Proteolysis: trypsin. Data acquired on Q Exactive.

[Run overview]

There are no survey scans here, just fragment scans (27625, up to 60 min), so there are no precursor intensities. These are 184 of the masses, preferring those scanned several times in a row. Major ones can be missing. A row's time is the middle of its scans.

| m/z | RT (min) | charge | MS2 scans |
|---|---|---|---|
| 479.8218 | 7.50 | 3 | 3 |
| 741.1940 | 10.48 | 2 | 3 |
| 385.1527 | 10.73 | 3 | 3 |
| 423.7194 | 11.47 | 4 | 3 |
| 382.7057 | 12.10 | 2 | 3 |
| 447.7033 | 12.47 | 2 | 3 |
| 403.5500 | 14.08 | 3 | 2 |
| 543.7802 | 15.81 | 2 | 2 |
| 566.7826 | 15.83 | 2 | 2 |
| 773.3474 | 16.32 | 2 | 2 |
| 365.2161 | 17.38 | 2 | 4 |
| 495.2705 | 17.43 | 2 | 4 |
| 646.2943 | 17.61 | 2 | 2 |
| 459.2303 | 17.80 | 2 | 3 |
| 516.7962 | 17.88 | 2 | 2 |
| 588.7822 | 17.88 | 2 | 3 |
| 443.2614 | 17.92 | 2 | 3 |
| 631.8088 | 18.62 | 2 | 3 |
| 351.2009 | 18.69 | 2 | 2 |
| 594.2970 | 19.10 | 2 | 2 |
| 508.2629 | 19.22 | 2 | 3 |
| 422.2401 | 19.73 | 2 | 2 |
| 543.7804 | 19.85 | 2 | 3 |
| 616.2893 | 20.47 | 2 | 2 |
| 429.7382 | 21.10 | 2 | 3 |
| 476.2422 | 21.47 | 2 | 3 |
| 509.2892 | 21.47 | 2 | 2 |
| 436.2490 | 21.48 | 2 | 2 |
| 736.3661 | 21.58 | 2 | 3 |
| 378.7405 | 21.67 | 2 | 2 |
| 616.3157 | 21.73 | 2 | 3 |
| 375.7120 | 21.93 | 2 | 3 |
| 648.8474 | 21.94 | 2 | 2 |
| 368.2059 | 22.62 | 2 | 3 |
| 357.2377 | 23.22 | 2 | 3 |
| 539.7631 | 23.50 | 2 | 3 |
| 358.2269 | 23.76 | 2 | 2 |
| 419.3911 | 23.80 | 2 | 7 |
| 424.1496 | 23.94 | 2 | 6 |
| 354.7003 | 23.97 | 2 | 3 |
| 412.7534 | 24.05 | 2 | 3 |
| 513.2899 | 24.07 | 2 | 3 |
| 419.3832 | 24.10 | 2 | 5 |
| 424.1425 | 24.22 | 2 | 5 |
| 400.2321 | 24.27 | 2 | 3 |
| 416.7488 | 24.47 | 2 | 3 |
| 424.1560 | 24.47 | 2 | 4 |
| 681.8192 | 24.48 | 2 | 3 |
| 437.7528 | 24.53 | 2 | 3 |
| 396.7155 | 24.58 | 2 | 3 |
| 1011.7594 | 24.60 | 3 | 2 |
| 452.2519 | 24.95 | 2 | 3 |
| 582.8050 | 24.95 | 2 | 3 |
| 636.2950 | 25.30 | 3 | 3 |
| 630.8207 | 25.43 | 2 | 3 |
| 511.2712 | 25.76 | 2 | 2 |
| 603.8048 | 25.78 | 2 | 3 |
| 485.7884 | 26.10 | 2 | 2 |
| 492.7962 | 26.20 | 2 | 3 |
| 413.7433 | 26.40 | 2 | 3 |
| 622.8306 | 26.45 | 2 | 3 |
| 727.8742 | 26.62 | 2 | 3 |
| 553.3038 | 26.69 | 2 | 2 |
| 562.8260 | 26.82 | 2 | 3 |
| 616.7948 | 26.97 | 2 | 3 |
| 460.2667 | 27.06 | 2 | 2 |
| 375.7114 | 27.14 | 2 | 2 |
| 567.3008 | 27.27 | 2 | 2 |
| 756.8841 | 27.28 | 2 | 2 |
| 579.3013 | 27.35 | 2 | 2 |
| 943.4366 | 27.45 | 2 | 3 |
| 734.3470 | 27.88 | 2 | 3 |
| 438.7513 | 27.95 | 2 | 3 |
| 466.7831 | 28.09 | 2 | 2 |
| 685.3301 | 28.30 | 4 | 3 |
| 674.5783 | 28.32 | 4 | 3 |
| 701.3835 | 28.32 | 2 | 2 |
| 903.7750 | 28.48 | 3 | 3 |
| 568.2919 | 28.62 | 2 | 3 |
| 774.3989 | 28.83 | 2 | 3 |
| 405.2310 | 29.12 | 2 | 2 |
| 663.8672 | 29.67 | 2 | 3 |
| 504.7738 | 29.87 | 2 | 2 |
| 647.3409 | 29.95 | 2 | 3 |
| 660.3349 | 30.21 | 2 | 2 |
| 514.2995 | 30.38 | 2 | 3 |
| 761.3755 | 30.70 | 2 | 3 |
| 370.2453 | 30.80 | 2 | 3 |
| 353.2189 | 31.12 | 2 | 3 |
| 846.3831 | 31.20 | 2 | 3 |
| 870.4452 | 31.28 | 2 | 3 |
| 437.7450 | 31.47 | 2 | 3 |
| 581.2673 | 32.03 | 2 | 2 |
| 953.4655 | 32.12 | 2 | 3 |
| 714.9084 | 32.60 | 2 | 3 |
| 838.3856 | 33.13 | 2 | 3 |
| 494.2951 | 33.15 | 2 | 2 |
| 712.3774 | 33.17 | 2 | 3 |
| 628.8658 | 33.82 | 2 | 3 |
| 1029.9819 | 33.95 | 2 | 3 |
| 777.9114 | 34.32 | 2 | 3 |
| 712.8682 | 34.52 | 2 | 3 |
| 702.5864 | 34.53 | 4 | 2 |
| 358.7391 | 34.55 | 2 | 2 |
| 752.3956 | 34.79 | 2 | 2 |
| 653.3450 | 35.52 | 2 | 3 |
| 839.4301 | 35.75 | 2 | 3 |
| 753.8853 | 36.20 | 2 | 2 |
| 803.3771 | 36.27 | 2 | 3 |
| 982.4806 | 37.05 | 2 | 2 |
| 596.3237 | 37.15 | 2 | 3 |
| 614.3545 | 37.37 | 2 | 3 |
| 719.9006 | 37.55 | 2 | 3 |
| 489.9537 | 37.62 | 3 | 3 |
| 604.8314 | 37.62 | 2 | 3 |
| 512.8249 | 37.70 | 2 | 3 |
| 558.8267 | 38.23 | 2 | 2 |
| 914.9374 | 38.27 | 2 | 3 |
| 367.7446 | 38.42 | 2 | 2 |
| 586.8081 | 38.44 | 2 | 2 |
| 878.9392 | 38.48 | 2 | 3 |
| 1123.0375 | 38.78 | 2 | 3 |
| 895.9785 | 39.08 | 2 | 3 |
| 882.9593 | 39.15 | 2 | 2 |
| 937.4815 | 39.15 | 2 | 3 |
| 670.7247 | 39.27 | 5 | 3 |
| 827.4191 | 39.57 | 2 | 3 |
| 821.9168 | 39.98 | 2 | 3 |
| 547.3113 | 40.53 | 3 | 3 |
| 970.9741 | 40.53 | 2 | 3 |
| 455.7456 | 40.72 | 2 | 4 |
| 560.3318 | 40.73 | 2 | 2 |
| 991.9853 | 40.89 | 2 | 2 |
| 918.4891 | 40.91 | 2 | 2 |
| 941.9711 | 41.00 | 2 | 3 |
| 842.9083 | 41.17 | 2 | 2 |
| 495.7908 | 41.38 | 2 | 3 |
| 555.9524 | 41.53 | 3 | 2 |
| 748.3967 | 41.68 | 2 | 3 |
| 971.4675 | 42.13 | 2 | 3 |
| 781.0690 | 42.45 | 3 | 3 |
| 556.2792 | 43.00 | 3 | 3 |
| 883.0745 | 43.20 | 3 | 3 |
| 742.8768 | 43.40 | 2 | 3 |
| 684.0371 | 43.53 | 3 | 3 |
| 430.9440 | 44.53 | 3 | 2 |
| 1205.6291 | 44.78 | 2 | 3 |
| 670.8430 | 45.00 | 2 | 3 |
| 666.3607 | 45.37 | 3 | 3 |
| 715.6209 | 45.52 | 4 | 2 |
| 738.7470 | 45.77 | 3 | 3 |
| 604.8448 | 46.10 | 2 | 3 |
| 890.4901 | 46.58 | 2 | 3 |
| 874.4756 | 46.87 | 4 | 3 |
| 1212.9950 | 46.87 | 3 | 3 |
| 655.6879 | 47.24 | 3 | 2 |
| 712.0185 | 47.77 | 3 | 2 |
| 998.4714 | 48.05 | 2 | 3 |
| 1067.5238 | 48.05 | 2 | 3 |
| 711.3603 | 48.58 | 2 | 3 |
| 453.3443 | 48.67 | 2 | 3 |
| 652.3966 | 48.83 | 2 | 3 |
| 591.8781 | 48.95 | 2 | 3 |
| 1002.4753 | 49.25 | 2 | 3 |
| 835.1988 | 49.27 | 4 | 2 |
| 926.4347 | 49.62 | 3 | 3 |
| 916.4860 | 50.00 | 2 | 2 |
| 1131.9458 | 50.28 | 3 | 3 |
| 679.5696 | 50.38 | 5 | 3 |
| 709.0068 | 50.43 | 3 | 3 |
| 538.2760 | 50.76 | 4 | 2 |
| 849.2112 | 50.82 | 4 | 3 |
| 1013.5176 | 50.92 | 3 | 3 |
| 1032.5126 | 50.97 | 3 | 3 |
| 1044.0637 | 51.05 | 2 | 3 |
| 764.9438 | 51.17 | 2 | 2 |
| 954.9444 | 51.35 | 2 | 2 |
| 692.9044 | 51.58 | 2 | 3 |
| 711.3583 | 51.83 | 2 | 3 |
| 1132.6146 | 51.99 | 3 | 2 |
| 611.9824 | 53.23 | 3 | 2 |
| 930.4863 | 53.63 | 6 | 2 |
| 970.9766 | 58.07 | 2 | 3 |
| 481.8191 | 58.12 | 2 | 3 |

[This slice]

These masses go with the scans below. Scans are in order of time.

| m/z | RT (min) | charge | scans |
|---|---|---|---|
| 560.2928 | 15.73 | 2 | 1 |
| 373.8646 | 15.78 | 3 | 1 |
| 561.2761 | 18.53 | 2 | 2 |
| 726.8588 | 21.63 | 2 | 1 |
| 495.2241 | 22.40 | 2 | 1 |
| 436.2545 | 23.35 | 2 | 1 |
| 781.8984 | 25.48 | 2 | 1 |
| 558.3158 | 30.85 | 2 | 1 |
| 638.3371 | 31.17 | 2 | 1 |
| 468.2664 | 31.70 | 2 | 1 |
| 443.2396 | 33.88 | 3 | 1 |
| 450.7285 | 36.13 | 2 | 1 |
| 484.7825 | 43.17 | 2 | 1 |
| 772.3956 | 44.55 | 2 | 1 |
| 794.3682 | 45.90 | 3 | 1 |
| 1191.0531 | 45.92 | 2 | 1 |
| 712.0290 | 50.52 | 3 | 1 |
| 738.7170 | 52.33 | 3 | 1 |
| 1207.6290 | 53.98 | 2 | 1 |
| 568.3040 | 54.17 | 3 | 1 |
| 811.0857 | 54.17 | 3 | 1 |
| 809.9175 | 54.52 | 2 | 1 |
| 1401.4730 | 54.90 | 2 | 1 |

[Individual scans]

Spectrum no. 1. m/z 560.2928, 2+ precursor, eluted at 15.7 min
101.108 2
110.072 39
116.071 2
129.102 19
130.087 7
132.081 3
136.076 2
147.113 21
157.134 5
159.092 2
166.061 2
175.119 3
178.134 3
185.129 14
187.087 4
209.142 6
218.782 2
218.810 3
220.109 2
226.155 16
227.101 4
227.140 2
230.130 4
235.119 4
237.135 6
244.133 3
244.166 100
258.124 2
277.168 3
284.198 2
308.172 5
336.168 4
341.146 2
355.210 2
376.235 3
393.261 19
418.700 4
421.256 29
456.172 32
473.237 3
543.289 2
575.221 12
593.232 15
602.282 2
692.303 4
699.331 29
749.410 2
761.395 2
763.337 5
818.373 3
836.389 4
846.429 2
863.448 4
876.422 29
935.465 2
Plausible peptides:
1. IAVHPENDPK: firm, 99%
Peak labels: 244.17 is y2+ | 110.07 is Imm-H | 456.17 is internal PEND | 876.42 is b8+ | 421.26 is b4+ | 699.33 is y6+ | 147.11 is y1+ | 129.10 is y1-H2O+ | 393.26 is a4+ | 226.16 is y2-H2O+ | 185.13 is b2+ | 130.09 is y1-NH3+ | 237.14 is internal VH | 157.13 is a2+ | 308.17 is internal AVH | 836.39 is y7+ | 235.12 is internal HP | 227.10 is internal PE | 418.70 is y7++ | 818.37 is y7-H2O+ | 473.24 is y4+ | 101.11 is Imm-K | 284.20 is b3+ | 227.14 is y2-NH3+ | 761.40 is b7+ | 602.28 is y5+ | 341.15 is internal PEN | 935.47 is y8+

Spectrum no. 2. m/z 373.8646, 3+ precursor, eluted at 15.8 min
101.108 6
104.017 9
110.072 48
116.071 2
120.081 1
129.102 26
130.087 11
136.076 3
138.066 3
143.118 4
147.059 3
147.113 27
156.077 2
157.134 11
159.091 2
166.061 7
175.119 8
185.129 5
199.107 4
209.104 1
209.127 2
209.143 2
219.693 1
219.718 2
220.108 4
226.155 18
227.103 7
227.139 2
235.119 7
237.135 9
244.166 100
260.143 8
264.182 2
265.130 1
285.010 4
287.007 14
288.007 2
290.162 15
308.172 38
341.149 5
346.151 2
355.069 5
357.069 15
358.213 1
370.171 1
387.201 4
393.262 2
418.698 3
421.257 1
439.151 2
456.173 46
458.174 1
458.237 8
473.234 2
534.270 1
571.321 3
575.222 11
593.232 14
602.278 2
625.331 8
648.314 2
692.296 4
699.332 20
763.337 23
The same neutral mass as scan 1, at another charge and at about the same time. Shared peaks include that scan's b2+, b4+, y1+, y2+, y4+, y5+, y6+ and y7++.
Plausible peptides:
1. IAVHPENDPK: firm, 99%
Peak labels: 244.17 is y2+ | 110.07 is Imm-H | 456.17 is internal PEND | 308.17 is internal AVH | 147.11 is y1+ | 129.10 is y1-H2O+ | 699.33 is y6+ | 226.16 is y2-H2O+ | 130.09 is y1-NH3+ | 157.13 is a2+ | 101.11 is Imm-K | 185.13 is b2+ | 418.70 is y7++ | 473.23 is y4+ | 227.14 is y2-NH3+ | 602.28 is y5+ | 393.26 is a4+ | 421.26 is b4+

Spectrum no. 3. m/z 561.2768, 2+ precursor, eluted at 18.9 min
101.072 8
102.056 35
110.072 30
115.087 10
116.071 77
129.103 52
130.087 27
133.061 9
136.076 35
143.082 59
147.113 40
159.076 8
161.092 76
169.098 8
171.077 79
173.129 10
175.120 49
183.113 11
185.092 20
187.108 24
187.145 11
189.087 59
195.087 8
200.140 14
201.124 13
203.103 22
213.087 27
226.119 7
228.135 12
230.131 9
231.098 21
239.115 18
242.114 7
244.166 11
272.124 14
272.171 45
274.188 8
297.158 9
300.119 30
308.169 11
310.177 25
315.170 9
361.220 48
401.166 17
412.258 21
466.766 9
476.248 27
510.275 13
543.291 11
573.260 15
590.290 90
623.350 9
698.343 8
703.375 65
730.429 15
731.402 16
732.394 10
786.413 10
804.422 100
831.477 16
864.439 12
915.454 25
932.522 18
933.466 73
Plausible peptides:
1. STETLNDSVR: firm, 99%
Peak labels: 804.42 is y7+ | 590.29 is y5+ | 171.08 is b2-H2O+ | 161.09 is a2+ | 933.47 is y8+ | 703.38 is y6+ | 189.09 is b2+ | 175.12 is y1+ | 361.22 is y3+ | 102.06 is Imm-E | 300.12 is b3-H2O+ | 476.25 is y4+ | 213.09 is internal TE-H2O | 915.45 is y8-H2O+ | 187.11 is internal SV | 203.10 is internal TE-CO | 231.10 is internal TE | 401.17 is b4-H2O+ | 573.26 is y5-NH3+ | 200.14 is internal LN-CO | 228.14 is internal LN | 786.41 is y7-H2O+ | 274.19 is y2+ | 169.10 is internal SV-H2O

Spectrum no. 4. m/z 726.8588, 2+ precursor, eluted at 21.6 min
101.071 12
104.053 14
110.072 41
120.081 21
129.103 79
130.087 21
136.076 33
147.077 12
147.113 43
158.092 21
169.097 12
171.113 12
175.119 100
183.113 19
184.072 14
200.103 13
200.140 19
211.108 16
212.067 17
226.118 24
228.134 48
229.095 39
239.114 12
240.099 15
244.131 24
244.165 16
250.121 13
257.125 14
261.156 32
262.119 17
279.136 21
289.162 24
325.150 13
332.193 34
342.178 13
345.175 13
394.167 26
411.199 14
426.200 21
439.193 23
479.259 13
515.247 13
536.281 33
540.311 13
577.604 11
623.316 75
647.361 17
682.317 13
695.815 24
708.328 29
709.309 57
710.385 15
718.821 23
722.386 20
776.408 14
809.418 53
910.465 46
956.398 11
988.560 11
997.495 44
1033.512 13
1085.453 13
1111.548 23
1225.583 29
Plausible peptides:
1. INNNSTSVSGFANK: firm, 99%
Peak labels: 129.10 is y1-H2O+ | 623.32 is y6+ | 809.42 is y8+ | 228.13 is b2+ | 910.47 is y9+ | 997.50 is y10+ | 147.11 is y1+ | 229.10 is internal NN | 332.19 is y3+ | 536.28 is y5+ | 261.16 is y2+ | 1225.58 is y12+ | 244.13 is y2-NH3+ | 439.19 is b4-NH3+ | 1111.55 is y11+ | 130.09 is y1-NH3+ | 120.08 is Imm-F | 722.39 is y7+ | 200.14 is a2+ | 211.11 is b2-NH3+ | 479.26 is y4+ | 325.15 is b3-NH3+ | 342.18 is b3+

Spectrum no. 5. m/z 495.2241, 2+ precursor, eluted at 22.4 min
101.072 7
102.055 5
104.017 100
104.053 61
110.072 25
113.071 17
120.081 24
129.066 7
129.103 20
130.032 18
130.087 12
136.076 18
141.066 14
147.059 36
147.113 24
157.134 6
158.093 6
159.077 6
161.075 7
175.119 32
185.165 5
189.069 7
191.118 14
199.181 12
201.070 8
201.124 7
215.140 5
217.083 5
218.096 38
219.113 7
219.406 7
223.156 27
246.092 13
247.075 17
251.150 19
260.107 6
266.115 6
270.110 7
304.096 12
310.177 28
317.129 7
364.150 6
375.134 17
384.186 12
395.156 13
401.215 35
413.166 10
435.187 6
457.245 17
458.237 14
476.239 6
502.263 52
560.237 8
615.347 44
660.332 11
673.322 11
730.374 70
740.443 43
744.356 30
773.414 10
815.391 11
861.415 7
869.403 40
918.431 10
Plausible peptides:
1. C[+71.0371]AASEFYK: firm, 99%
Peak labels: 218.10 is a2+ | 147.06 is a1+ | 744.36 is y6+ | 310.18 is y2+ | 120.08 is Imm-F | 147.11 is y1+ | 129.10 is y1-H2O+ | 136.08 is Imm-Y | 457.25 is y3+ | 246.09 is b2+ | 130.09 is y1-NH3+ | 815.39 is y7+ | 673.32 is y5+ | 317.13 is b3+ | 364.15 is internal SEF | 435.19 is internal ASEF | 102.06 is Imm-E

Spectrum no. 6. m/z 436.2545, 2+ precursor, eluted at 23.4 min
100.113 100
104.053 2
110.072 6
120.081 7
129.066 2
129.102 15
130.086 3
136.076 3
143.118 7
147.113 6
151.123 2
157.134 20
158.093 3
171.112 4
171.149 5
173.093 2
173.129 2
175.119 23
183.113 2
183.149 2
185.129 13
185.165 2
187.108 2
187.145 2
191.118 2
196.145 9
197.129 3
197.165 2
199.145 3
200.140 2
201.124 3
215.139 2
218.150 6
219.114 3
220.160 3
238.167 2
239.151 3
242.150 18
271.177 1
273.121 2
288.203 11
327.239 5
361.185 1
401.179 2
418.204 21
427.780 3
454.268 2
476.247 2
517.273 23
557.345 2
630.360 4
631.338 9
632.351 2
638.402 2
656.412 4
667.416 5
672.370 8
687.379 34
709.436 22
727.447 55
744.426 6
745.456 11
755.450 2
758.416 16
Plausible peptides:
1. LAGLVGADR: firm, 99%
Peak labels: 687.38 is y7+ | 517.27 is y5+ | 175.12 is y1+ | 418.20 is y4+ | 157.13 is a2+ | 242.15 is b3+ | 758.42 is y8+ | 185.13 is b2+ | 630.36 is y6+ | 158.09 is y1-NH3+ | 273.12 is y2-NH3+ | 401.18 is y4-NH3+ | 361.19 is y3+

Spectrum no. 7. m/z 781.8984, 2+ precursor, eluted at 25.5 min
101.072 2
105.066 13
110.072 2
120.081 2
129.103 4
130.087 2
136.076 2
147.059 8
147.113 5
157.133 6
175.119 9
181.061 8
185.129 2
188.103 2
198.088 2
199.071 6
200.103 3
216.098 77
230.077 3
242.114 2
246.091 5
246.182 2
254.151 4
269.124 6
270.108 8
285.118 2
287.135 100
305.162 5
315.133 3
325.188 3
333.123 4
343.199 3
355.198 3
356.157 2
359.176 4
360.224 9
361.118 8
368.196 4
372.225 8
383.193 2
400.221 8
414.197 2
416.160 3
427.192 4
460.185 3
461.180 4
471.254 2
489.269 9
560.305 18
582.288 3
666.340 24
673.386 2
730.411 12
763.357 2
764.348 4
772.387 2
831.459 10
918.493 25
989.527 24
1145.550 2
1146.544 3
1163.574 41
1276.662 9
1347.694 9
Plausible peptides:
1. SQAIC[+71.0371]ASTGIAENVK: firm, 99%
Peak labels: 287.14 is b3+ | 216.10 is b2+ | 1163.57 is y11+ | 918.49 is y9+ | 989.53 is y10+ | 560.31 is y5+ | 730.41 is y7+ | 831.46 is y8+ | 1276.66 is y12+ | 360.22 is y3+ | 489.27 is y4+ | 1347.69 is y13+ | 400.22 is b4+ | 372.23 is a4+ | 270.11 is b3-NH3+ | 157.13 is internal AI-CO | 269.12 is b3-H2O+ | 199.07 is b2-NH3+ | 147.11 is y1+ | 246.09 is internal C[+71.0371]A | 333.12 is internal C[+71.0371]AS | 129.10 is y1-H2O+ | 359.18 is internal AIC[+71.0371] | 200.10 is internal QA | 315.13 is internal AEN | 343.20 is y3-NH3+ | 1146.54 is y11-NH3+ | 582.29 is y11++ | 246.18 is y2+ | 130.09 is y1-NH3+ | 198.09 is b2-H2O+ | 383.19 is b4-NH3+ | 673.39 is y6+ | 188.10 is a2+ | 414.20 is internal AENV | 185.13 is internal AI | 101.07 is Imm-Q | 471.25 is y4-H2O+

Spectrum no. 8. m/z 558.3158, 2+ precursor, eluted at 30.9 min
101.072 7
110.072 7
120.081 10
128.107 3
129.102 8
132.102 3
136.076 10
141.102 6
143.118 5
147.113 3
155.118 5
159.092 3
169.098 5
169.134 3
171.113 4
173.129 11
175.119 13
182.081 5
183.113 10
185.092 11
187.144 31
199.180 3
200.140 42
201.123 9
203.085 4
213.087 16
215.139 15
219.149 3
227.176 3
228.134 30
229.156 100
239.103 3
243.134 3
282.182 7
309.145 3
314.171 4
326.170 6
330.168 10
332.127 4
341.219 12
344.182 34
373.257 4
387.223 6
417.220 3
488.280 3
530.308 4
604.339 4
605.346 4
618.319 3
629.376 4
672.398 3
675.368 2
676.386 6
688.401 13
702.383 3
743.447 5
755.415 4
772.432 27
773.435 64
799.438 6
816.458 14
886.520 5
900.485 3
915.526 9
Plausible peptides: unassigned

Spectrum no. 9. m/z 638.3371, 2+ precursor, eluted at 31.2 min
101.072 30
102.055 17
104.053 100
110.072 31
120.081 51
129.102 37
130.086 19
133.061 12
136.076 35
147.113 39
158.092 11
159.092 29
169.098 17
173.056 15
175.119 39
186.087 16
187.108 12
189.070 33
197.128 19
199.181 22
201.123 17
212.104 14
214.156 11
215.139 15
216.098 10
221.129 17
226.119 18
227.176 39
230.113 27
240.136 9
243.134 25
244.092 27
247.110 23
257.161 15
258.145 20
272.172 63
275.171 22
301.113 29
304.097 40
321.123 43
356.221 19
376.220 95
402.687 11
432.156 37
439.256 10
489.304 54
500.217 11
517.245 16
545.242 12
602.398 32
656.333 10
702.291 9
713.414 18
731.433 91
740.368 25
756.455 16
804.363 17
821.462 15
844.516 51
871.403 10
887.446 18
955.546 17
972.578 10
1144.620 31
Plausible peptides:
1. MGDQIEIITQK: firm, 99%
Peak labels: 104.05 is Imm-M | 376.22 is y3+ | 731.43 is y6+ | 489.30 is y4+ | 844.52 is y7+ | 304.10 is b3+ | 227.18 is internal II | 147.11 is y1+ | 129.10 is y1-H2O+ | 432.16 is b4+ | 189.07 is b2+ | 1144.62 is y10+ | 101.07 is Imm-Q | 301.11 is internal GDQ | 244.09 is internal DQ | 230.11 is internal TQ | 243.13 is internal IE | 199.18 is internal II-CO | 275.17 is y2+ | 258.15 is y2-NH3+ | 197.13 is internal IT-H2O | 130.09 is y1-NH3+ | 356.22 is internal IEI | 955.55 is y8-NH3+ | 102.06 is Imm-E | 517.25 is a5+ | 257.16 is y2-H2O+ | 215.14 is internal IT | 173.06 is internal GD | 212.10 is internal TQ-H2O | 545.24 is b5+ | 972.58 is y8+ | 216.10 is internal DQ-CO

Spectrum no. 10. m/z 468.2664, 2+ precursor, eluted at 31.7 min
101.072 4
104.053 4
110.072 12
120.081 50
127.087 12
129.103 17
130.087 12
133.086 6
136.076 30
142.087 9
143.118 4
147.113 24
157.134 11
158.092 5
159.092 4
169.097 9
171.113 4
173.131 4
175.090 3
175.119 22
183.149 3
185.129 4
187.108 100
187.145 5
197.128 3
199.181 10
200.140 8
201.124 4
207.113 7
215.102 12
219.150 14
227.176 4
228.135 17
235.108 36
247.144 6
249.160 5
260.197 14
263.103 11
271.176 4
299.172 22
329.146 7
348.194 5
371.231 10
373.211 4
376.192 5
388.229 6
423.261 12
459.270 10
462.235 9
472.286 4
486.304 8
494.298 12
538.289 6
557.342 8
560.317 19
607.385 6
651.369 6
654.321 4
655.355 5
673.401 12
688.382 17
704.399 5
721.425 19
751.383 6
Plausible peptides:
1. DVNLAYIK: firm, 99%
Peak labels: 187.11 is a2+ | 136.08 is Imm-Y | 147.11 is y1+ | 299.17 is internal NLA | 721.43 is y6+ | 129.10 is y1-H2O+ | 260.20 is y2+ | 494.30 is y4+ | 423.26 is y3+ | 130.09 is y1-NH3+ | 215.10 is b2+ | 462.24 is internal NLAY | 329.15 is b3+ | 607.39 is y5+ | 704.40 is y6-NH3+ | 348.19 is internal LAY

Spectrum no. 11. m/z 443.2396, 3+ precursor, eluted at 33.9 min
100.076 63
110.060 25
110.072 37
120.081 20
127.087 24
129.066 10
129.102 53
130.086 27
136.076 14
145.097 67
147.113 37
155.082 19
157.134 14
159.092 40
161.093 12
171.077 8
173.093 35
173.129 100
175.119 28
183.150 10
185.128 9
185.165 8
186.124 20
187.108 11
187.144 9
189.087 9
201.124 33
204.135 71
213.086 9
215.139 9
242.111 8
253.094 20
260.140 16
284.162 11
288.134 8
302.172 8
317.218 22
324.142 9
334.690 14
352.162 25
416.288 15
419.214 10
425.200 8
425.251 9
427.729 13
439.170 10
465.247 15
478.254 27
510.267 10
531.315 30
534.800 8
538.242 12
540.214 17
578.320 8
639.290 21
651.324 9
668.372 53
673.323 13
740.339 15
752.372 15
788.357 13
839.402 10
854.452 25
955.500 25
Plausible peptides:
1. ATSLTWHDVIGK: firm, 99%
Peak labels: 173.13 is internal SL-CO | 204.14 is y2+ | 145.10 is a2+ | 668.37 is y6+ | 129.10 is y1-H2O+ | 159.09 is Imm-W | 110.07 is Imm-H | 147.11 is y1+ | 173.09 is b2+ | 201.12 is internal SL | 531.32 is y5+ | 130.09 is y1-NH3+ | 478.25 is y8++ | 955.50 is y8+ | 352.16 is internal HDV | 854.45 is y7+ | 317.22 is y3+ | 186.12 is y2-H2O+ | 253.09 is internal HD | 155.08 is b2-H2O+ | 260.14 is internal TW-CO | 465.25 is internal HDVI | 416.29 is y4+ | 334.69 is y6++ | 427.73 is y7++ | 161.09 is internal TS-CO | 538.24 is internal WHDV | 284.16 is internal TSL-H2O | 187.11 is y2-NH3+ | 439.17 is internal WHD | 419.21 is y7-NH3++ | 215.14 is internal LT | 189.09 is internal TS | 187.14 is internal LT-CO | 302.17 is internal TSL | 171.08 is internal TS-H2O | 242.11 is b3-H2O+ | 288.13 is internal TW | 534.80 is y9++

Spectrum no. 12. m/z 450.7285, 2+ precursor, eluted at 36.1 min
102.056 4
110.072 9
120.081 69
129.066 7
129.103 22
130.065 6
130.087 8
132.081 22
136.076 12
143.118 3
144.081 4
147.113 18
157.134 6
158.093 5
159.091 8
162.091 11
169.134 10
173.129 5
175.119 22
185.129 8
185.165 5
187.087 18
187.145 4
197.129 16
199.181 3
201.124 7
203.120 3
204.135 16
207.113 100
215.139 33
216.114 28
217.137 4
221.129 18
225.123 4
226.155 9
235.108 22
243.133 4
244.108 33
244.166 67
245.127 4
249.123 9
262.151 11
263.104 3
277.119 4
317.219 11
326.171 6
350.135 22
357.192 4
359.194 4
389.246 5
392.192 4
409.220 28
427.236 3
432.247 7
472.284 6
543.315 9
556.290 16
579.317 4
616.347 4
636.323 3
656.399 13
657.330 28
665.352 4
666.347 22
Plausible peptides: no peptide assigned

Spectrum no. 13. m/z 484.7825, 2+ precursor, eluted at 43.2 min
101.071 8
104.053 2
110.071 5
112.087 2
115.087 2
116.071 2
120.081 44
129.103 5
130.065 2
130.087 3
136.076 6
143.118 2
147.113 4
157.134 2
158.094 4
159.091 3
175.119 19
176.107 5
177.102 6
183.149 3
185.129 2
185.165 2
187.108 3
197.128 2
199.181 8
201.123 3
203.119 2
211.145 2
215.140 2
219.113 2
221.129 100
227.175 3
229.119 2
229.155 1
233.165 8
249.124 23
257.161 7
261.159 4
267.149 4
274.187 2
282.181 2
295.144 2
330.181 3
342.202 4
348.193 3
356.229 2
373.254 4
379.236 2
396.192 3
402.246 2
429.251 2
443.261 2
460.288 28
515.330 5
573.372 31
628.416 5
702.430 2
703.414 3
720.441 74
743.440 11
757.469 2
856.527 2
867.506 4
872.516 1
Plausible peptides:
1. TFFLSVVR: firm, 99%
Peak labels: 221.13 is a2+ | 720.44 is y6+ | 120.08 is Imm-F | 573.37 is y5+ | 460.29 is y4+ | 249.12 is b2+ | 175.12 is y1+ | 233.17 is internal FL-CO | 257.16 is y2-NH3+ | 261.16 is internal FL | 267.15 is internal FF-CO | 867.51 is y7+ | 373.25 is y3+ | 158.09 is y1-NH3+ | 201.12 is internal LS | 330.18 is internal FLS-H2O | 703.41 is y6-NH3+ | 187.11 is internal SV | 348.19 is internal FLS | 396.19 is b3+ | 702.43 is y6-H2O+ | 274.19 is y2+ | 356.23 is y3-NH3+ | 112.09 is Imm-R-NH3 | 295.14 is internal FF | 443.26 is y4-NH3+

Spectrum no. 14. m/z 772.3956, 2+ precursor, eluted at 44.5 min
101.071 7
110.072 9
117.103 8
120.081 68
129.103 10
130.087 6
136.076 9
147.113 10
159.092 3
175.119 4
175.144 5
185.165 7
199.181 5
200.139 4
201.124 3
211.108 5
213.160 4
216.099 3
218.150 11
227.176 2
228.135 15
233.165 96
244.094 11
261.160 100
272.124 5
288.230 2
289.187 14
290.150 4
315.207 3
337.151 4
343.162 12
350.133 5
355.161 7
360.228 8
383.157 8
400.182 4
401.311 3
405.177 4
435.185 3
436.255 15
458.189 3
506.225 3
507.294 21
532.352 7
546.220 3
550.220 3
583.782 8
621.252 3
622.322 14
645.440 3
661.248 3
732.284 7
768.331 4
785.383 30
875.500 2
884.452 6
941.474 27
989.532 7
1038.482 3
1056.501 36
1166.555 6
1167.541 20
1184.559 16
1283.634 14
Plausible peptides:
1. FLVQDGVYDAFAAK: firm, 99%
Peak labels: 261.16 is b2+ | 233.17 is a2+ | 120.08 is Imm-F | 1056.50 is y10+ | 785.38 is y7+ | 941.47 is y9+ | 507.29 is y5+ | 1167.54 is y11-NH3+ | 1184.56 is y11+ | 436.26 is y4+ | 228.14 is internal VQ | 622.32 is y6+ | 289.19 is y3+ | 1283.63 is y12+ | 343.16 is internal VQD | 244.09 is internal QD | 218.15 is y2+ | 129.10 is y1-H2O+ | 147.11 is y1+ | 136.08 is Imm-Y | 360.23 is b3+ | 583.78 is y11-H2O++ | 101.07 is Imm-Q | 185.17 is internal LV-CO | 1166.56 is y11-H2O+ | 130.09 is y1-NH3+ | 884.45 is y8+ | 272.12 is internal DGV | 350.13 is internal YDA | 213.16 is internal LV | 200.14 is y2-H2O+ | 405.18 is internal DAFA | 290.15 is internal AFA | 400.18 is internal VQDG | 1038.48 is y10-H2O+ | 435.19 is internal DGVY | 216.10 is internal QD-CO | 201.12 is y2-NH3+

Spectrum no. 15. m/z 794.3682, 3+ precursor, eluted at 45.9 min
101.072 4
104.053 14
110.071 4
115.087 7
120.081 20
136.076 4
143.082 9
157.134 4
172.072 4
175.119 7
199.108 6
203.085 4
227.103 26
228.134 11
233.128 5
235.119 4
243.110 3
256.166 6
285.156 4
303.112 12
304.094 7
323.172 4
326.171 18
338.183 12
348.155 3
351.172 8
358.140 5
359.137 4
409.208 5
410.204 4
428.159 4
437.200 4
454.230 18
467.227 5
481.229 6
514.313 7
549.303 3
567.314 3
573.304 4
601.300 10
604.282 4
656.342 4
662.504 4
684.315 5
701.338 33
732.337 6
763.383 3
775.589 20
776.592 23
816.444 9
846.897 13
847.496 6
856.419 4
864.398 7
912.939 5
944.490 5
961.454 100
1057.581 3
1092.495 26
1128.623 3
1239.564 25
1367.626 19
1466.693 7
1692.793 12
Plausible peptides:
1. AAINGMMPEVQFMPYPHEYR: firm, 99%
Peak labels: 961.45 is y7+ | 701.34 is y5+ | 227.10 is internal PE | 1092.50 is y8+ | 1239.56 is y9+ | 120.08 is Imm-F | 1367.63 is y10+ | 454.23 is internal PEVQ | 326.17 is internal PEV | 104.05 is Imm-M | 846.90 is y13++ | 338.18 is y2+ | 1692.79 is y13+ | 303.11 is internal NGM | 228.13 is internal IN | 601.30 is internal PEVQF | 143.08 is b2+ | 351.17 is y5++ | 115.09 is a2+ | 1466.69 is y11+ | 864.40 is y6+ | 175.12 is y1+ | 256.17 is b3+ | 732.34 is internal PEVQFM | 199.11 is internal PE-CO | 481.23 is y7++ | 684.32 is y10++ | 467.23 is y3+ | 101.07 is Imm-Q | 136.08 is Imm-Y | 172.07 is internal NG | 285.16 is internal ING | 604.28 is y4+ | 235.12 is internal PH | 110.07 is Imm-H | 410.20 is b5-NH3+

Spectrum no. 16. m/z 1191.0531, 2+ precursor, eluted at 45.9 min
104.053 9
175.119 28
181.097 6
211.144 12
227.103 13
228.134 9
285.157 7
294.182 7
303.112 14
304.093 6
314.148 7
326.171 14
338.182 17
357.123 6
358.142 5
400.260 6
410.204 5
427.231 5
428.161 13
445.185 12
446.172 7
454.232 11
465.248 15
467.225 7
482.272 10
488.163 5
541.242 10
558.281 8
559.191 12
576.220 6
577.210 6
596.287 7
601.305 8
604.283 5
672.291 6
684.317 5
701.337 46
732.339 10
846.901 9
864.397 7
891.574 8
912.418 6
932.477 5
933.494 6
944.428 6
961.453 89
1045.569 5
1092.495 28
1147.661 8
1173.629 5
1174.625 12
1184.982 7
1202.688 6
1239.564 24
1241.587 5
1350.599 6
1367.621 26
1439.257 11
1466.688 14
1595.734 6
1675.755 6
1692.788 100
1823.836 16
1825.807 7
The same neutral mass as scan 15, in a different charge state and at about the same time. Shared peaks include scan 15's y7+, y8+, y9+, y10+, y10++, y11+, y13+ and y13++.
Plausible peptides:
1. AAINGMMPEVQFMPYPHEYR: firm, 99%
Peak labels: 1692.79 is y13+ | 961.45 is y7+ | 701.34 is y5+ | 175.12 is y1+ | 1092.50 is y8+ | 1367.62 is y10+ | 1239.56 is y9+ | 338.18 is y2+ | 1823.84 is y14+ | 326.17 is internal PEV | 1466.69 is y11+ | 303.11 is internal NGM | 227.10 is internal PE | 454.23 is internal PEVQ | 541.24 is b6-NH3+ | 732.34 is internal PEVQFM | 846.90 is y13++ | 104.05 is Imm-M | 228.13 is internal IN | 467.23 is y3+ | 864.40 is y6+ | 285.16 is internal ING | 1675.76 is y13-NH3+ | 1350.60 is y10-NH3+ | 1595.73 is y12+ | 672.29 is b7-NH3+ | 912.42 is y14++ | 944.43 is y7-NH3+ | 358.14 is internal MPE | 410.20 is b5-NH3+ | 684.32 is y10++ | 427.23 is b5+ | 604.28 is y4+

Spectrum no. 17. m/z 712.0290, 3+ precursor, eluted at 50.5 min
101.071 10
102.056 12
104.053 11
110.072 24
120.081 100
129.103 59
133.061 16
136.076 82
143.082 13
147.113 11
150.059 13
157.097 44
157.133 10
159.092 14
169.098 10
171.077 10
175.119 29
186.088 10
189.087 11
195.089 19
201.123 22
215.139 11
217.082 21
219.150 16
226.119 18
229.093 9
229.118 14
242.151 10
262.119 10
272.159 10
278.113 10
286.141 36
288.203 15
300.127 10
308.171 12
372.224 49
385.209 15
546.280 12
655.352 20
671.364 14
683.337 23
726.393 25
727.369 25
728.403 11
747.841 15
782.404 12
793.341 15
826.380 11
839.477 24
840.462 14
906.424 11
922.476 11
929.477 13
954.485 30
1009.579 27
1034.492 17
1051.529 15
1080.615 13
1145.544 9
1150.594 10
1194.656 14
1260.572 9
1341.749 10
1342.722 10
Plausible peptides:
1. TDYNNALFNAGLLAHLTER isolated at M+1: speculative, 35%
2. TDYNN[+0.9840]ALFNAGLLAHLTER: speculative, 35%
3. TDYN[+0.9840]NALFNAGLLAHLTER: speculative, 25%
Peak labels under the best match: 120.08 is Imm-F | 136.08 is Imm-Y | 175.12 is y1+ | 1009.58 is y9+ | 726.39 is y6+ | 110.07 is Imm-H | 839.48 is y7+ | 217.08 is b2+ | 655.35 is y5+ | 671.36 is y12++ | 1194.66 is y11+ | 1080.62 is y10+ | 102.06 is Imm-E | 189.09 is a2+ | 242.15 is internal AGL

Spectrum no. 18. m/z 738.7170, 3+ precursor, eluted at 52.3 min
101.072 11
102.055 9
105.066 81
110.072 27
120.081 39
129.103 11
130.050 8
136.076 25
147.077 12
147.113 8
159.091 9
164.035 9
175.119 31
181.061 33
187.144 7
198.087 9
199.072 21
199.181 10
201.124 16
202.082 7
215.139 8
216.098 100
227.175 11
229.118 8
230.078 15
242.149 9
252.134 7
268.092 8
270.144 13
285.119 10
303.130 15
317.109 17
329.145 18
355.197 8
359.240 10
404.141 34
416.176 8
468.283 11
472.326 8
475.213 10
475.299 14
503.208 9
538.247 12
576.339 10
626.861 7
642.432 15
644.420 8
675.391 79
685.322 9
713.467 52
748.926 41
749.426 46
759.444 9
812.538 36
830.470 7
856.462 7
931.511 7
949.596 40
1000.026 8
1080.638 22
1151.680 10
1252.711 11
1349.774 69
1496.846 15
Plausible peptides:
1. SQSSNDVFPTAMHVAAVIALR: firm, 99%
Peak labels: 216.10 is b2+ | 675.39 is y13++ | 1349.77 is y13+ | 713.47 is y7+ | 749.43 is y14++ 13C | 748.93 is y14++ | 949.60 is y9+ | 120.08 is Imm-F | 812.54 is y8+ | 404.14 is internal SSND | 175.12 is y1+ | 110.07 is Imm-H | 1080.64 is y10+ | 199.07 is b2-NH3+ | 329.15 is internal NDV | 317.11 is internal SND | 642.43 is y6+ | 1496.85 is y14+ | 230.08 is internal ND | 303.13 is b3+ | 475.30 is y9++ | 270.14 is internal PTA | 538.25 is internal PTAMH | 1252.71 is y12+ | 101.07 is Imm-Q | 359.24 is y3+ | 576.34 is y11++ | 285.12 is b3-H2O+ | 1151.68 is y11+ | 198.09 is b2-H2O+ | 242.15 is internal VAA | 472.33 is y4+ | 1000.03 is y19++ | 416.18 is internal SNDV | 252.13 is internal PTA-H2O | 202.08 is internal SN | 626.86 is y12++

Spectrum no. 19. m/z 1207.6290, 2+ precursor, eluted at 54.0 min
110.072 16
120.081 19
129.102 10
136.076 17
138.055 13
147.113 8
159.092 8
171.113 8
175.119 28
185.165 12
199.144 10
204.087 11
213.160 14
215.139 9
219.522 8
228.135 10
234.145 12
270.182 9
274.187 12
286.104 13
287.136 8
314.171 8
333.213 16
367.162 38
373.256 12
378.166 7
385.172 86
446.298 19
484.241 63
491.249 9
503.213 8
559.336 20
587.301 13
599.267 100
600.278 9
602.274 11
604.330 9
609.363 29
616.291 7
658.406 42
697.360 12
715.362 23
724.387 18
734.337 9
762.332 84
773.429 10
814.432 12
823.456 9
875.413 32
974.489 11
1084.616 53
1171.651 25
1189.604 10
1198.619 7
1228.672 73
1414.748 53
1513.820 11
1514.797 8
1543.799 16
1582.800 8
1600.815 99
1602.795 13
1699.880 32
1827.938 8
Plausible peptides:
1. VLTDSAQVGEWGSPTLDVWVVR: firm, 99%
Peak labels: 1600.82 is y14+ | 1228.67 is y11+ | 1084.62 is y9+ | 1414.75 is y12+ | 658.41 is y5+ | 1699.88 is y15+ | 175.12 is y1+ | 1171.65 is y10+ | 715.36 is b7+ | 559.34 is y4+ | 1543.80 is y13+ | 213.16 is b2+ | 587.30 is b6+ | 185.17 is a2+ | 814.43 is b8+ | 274.19 is y2+ | 373.26 is y3+ | 199.14 is internal VV | 773.43 is y6+ | 228.14 is internal QV | 215.14 is internal LT | 1827.94 is y16+ | 1582.80 is y14-H2O+ | 287.14 is internal SAQ | 159.09 is Imm-W | 1198.62 is prec-H2O++

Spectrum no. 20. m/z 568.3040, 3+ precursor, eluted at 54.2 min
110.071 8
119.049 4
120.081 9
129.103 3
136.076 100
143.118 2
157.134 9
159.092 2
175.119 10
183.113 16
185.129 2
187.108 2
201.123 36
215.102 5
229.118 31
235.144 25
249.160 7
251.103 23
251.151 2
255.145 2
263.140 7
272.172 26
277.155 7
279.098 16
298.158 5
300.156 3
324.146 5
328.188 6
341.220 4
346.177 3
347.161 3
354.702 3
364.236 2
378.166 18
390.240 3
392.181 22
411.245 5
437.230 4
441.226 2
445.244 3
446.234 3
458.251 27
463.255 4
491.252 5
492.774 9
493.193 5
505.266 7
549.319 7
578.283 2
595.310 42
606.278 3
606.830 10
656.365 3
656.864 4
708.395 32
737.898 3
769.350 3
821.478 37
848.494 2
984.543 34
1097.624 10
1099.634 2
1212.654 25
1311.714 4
Plausible peptides:
1. LDYVDLYLIHWPR: firm, 99%
Peak labels: 136.08 is Imm-Y | 595.31 is y4+ | 821.48 is y6+ | 201.12 is a2+ | 984.54 is y7+ | 708.40 is y5+ | 229.12 is b2+ | 458.25 is y3+ | 272.17 is y2+ | 235.14 is internal YV-CO | 1212.65 is y9+ | 251.10 is internal DY-CO | 392.18 is b3+ | 378.17 is internal DYV | 279.10 is internal DY | 606.83 is y9++ | 175.12 is y1+ | 1097.62 is y8+ | 492.77 is y7++ | 110.07 is Imm-H | 277.16 is internal LY | 249.16 is internal LY-CO | 549.32 is y8++ | 263.14 is internal YV | 505.27 is internal DLYL | 328.19 is internal VDL | 493.19 is internal DYVD | 215.10 is internal VD | 298.16 is y4++ | 324.15 is internal HW | 411.25 is y6++ | 491.25 is b4+ | 463.26 is a4+ | 1311.71 is y10+ | 437.23 is internal IHW | 656.86 is y10++ 13C | 656.37 is y10++ | 354.70 is y5++ | 390.24 is internal LYL | 606.28 is b5+ | 737.90 is y11++ | 187.11 is internal VD-CO | 441.23 is y3-NH3+ | 159.09 is Imm-W | 251.15 is internal IH | 578.28 is y4-NH3+ | 255.15 is y2-NH3+ | 364.24 is internal LIH

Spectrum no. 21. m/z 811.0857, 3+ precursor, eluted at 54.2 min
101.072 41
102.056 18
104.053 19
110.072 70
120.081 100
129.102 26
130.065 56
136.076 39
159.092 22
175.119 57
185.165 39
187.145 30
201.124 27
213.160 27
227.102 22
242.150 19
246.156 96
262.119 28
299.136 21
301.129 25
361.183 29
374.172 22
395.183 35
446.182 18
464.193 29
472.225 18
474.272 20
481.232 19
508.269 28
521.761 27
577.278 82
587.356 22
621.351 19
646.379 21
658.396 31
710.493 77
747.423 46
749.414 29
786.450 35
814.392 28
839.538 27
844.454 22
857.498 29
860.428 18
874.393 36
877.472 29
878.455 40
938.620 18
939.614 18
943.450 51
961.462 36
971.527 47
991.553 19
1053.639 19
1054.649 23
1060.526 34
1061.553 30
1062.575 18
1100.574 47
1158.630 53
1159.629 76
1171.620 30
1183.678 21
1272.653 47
Plausible peptides:
1. HYYIPWTVVTAENAQALLDAR: firm, 99%
Peak labels: 246.16 is y2+ | 577.28 is b4+ | 110.07 is Imm-H | 175.12 is y1+ | 943.45 is b7-H2O+ | 1272.65 is y12+ | 971.53 is y9+ | 1100.57 is y10+ | 101.07 is Imm-Q | 136.08 is Imm-Y | 961.46 is b7+ | 786.45 is y7+ | 1060.53 is b8+ | 658.40 is y6+ | 1171.62 is y11+ | 361.18 is y3+ | 464.19 is b3+ | 857.50 is y8+ | 814.39 is b14-H2O++ | 201.12 is internal TV | 521.76 is b8-H2O++ | 301.13 is b2+ | 587.36 is y5+ | 159.09 is Imm-W | 474.27 is y4+ | 481.23 is b7++ | 472.23 is b7-H2O++ | 446.18 is b3-H2O+ | 102.06 is Imm-E

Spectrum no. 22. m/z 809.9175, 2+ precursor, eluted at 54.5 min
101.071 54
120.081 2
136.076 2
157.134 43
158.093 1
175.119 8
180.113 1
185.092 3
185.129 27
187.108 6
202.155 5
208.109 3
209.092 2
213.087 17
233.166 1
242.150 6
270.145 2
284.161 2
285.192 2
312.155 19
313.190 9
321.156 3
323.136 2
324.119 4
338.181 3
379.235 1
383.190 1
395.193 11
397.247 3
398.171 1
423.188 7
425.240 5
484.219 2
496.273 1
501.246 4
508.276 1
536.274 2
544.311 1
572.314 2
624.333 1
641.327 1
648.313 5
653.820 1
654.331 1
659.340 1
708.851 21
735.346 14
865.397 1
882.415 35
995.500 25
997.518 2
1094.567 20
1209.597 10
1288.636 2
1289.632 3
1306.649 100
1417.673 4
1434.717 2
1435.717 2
Plausible peptides:
1. ALQPDVIFSFYYR: firm, 99%
Peak labels: 1306.65 is y10+ | 101.07 is Imm-Q | 157.13 is a2+ | 882.42 is y6+ | 185.13 is b2+ | 995.50 is y7+ | 708.85 is y11-H2O++ | 1094.57 is y8+ | 312.16 is internal PDV | 213.09 is internal PD | 735.35 is y5+ | 1209.60 is y9+ | 313.19 is b3+ | 175.12 is y1+ | 242.15 is internal LQ | 648.31 is y4+ | 425.24 is internal PDVI | 501.25 is y3+ | 1417.67 is y11-NH3+ | 338.18 is y2+ | 185.09 is internal PD-CO | 321.16 is y2-NH3+ | 1289.63 is y10-NH3+ | 136.08 is Imm-Y | 1288.64 is y10-H2O+ | 484.22 is y3-NH3+ | 120.08 is Imm-F | 285.19 is a3+ | 1435.72 is y11+ 13C | 1434.72 is y11+ | 158.09 is y1-NH3+ | 624.33 is b6+ | 865.40 is y6-NH3+ | 659.34 is internal PDVIFS | 398.17 is internal SFY

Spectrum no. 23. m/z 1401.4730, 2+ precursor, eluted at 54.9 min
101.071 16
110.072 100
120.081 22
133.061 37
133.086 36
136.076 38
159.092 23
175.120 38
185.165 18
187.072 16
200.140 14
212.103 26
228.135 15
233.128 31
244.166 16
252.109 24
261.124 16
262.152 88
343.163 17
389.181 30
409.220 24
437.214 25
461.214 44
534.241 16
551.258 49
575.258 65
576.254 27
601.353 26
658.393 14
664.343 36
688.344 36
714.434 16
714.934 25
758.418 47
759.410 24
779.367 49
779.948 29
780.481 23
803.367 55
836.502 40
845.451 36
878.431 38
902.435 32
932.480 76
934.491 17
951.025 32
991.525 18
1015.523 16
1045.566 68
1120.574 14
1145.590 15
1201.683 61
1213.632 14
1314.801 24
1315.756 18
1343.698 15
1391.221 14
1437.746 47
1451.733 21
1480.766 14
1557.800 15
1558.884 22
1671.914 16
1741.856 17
Plausible peptides: none found

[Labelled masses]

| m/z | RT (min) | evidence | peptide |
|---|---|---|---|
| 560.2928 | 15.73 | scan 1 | IAVHPENDPK |
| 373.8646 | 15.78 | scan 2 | IAVHPENDPK |
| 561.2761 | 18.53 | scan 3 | STETLNDSVR |
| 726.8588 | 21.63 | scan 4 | INNNSTSVSGFANK |
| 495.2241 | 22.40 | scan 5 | C[+71.0371]AASEFYK |
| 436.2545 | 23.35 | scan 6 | LAGLVGADR |
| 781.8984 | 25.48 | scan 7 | SQAIC[+71.0371]ASTGIAENVK |
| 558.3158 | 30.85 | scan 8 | unassigned |
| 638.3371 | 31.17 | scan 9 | MGDQIEIITQK |
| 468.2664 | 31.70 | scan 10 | DVNLAYIK |
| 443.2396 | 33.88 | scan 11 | ATSLTWHDVIGK |
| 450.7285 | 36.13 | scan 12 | unassigned |
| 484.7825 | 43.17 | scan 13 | TFFLSVVR |
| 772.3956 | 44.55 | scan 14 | FLVQDGVYDAFAAK |
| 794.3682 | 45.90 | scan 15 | AAINGMMPEVQFMPYPHEYR |
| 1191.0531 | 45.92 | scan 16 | AAINGMMPEVQFMPYPHEYR |
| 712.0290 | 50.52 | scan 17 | TDYNNALFNAGLLAHLTER isolated at M+1 (uncertain) |
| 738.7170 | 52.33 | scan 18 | SQSSNDVFPTAMHVAAVIALR |
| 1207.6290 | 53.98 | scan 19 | VLTDSAQVGEWGSPTLDVWVVR |
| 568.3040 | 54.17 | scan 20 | LDYVDLYLIHWPR |
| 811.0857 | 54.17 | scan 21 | HYYIPWTVVTAENAQALLDAR |
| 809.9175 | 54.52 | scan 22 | ALQPDVIFSFYYR |
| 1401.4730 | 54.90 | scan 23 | unassigned |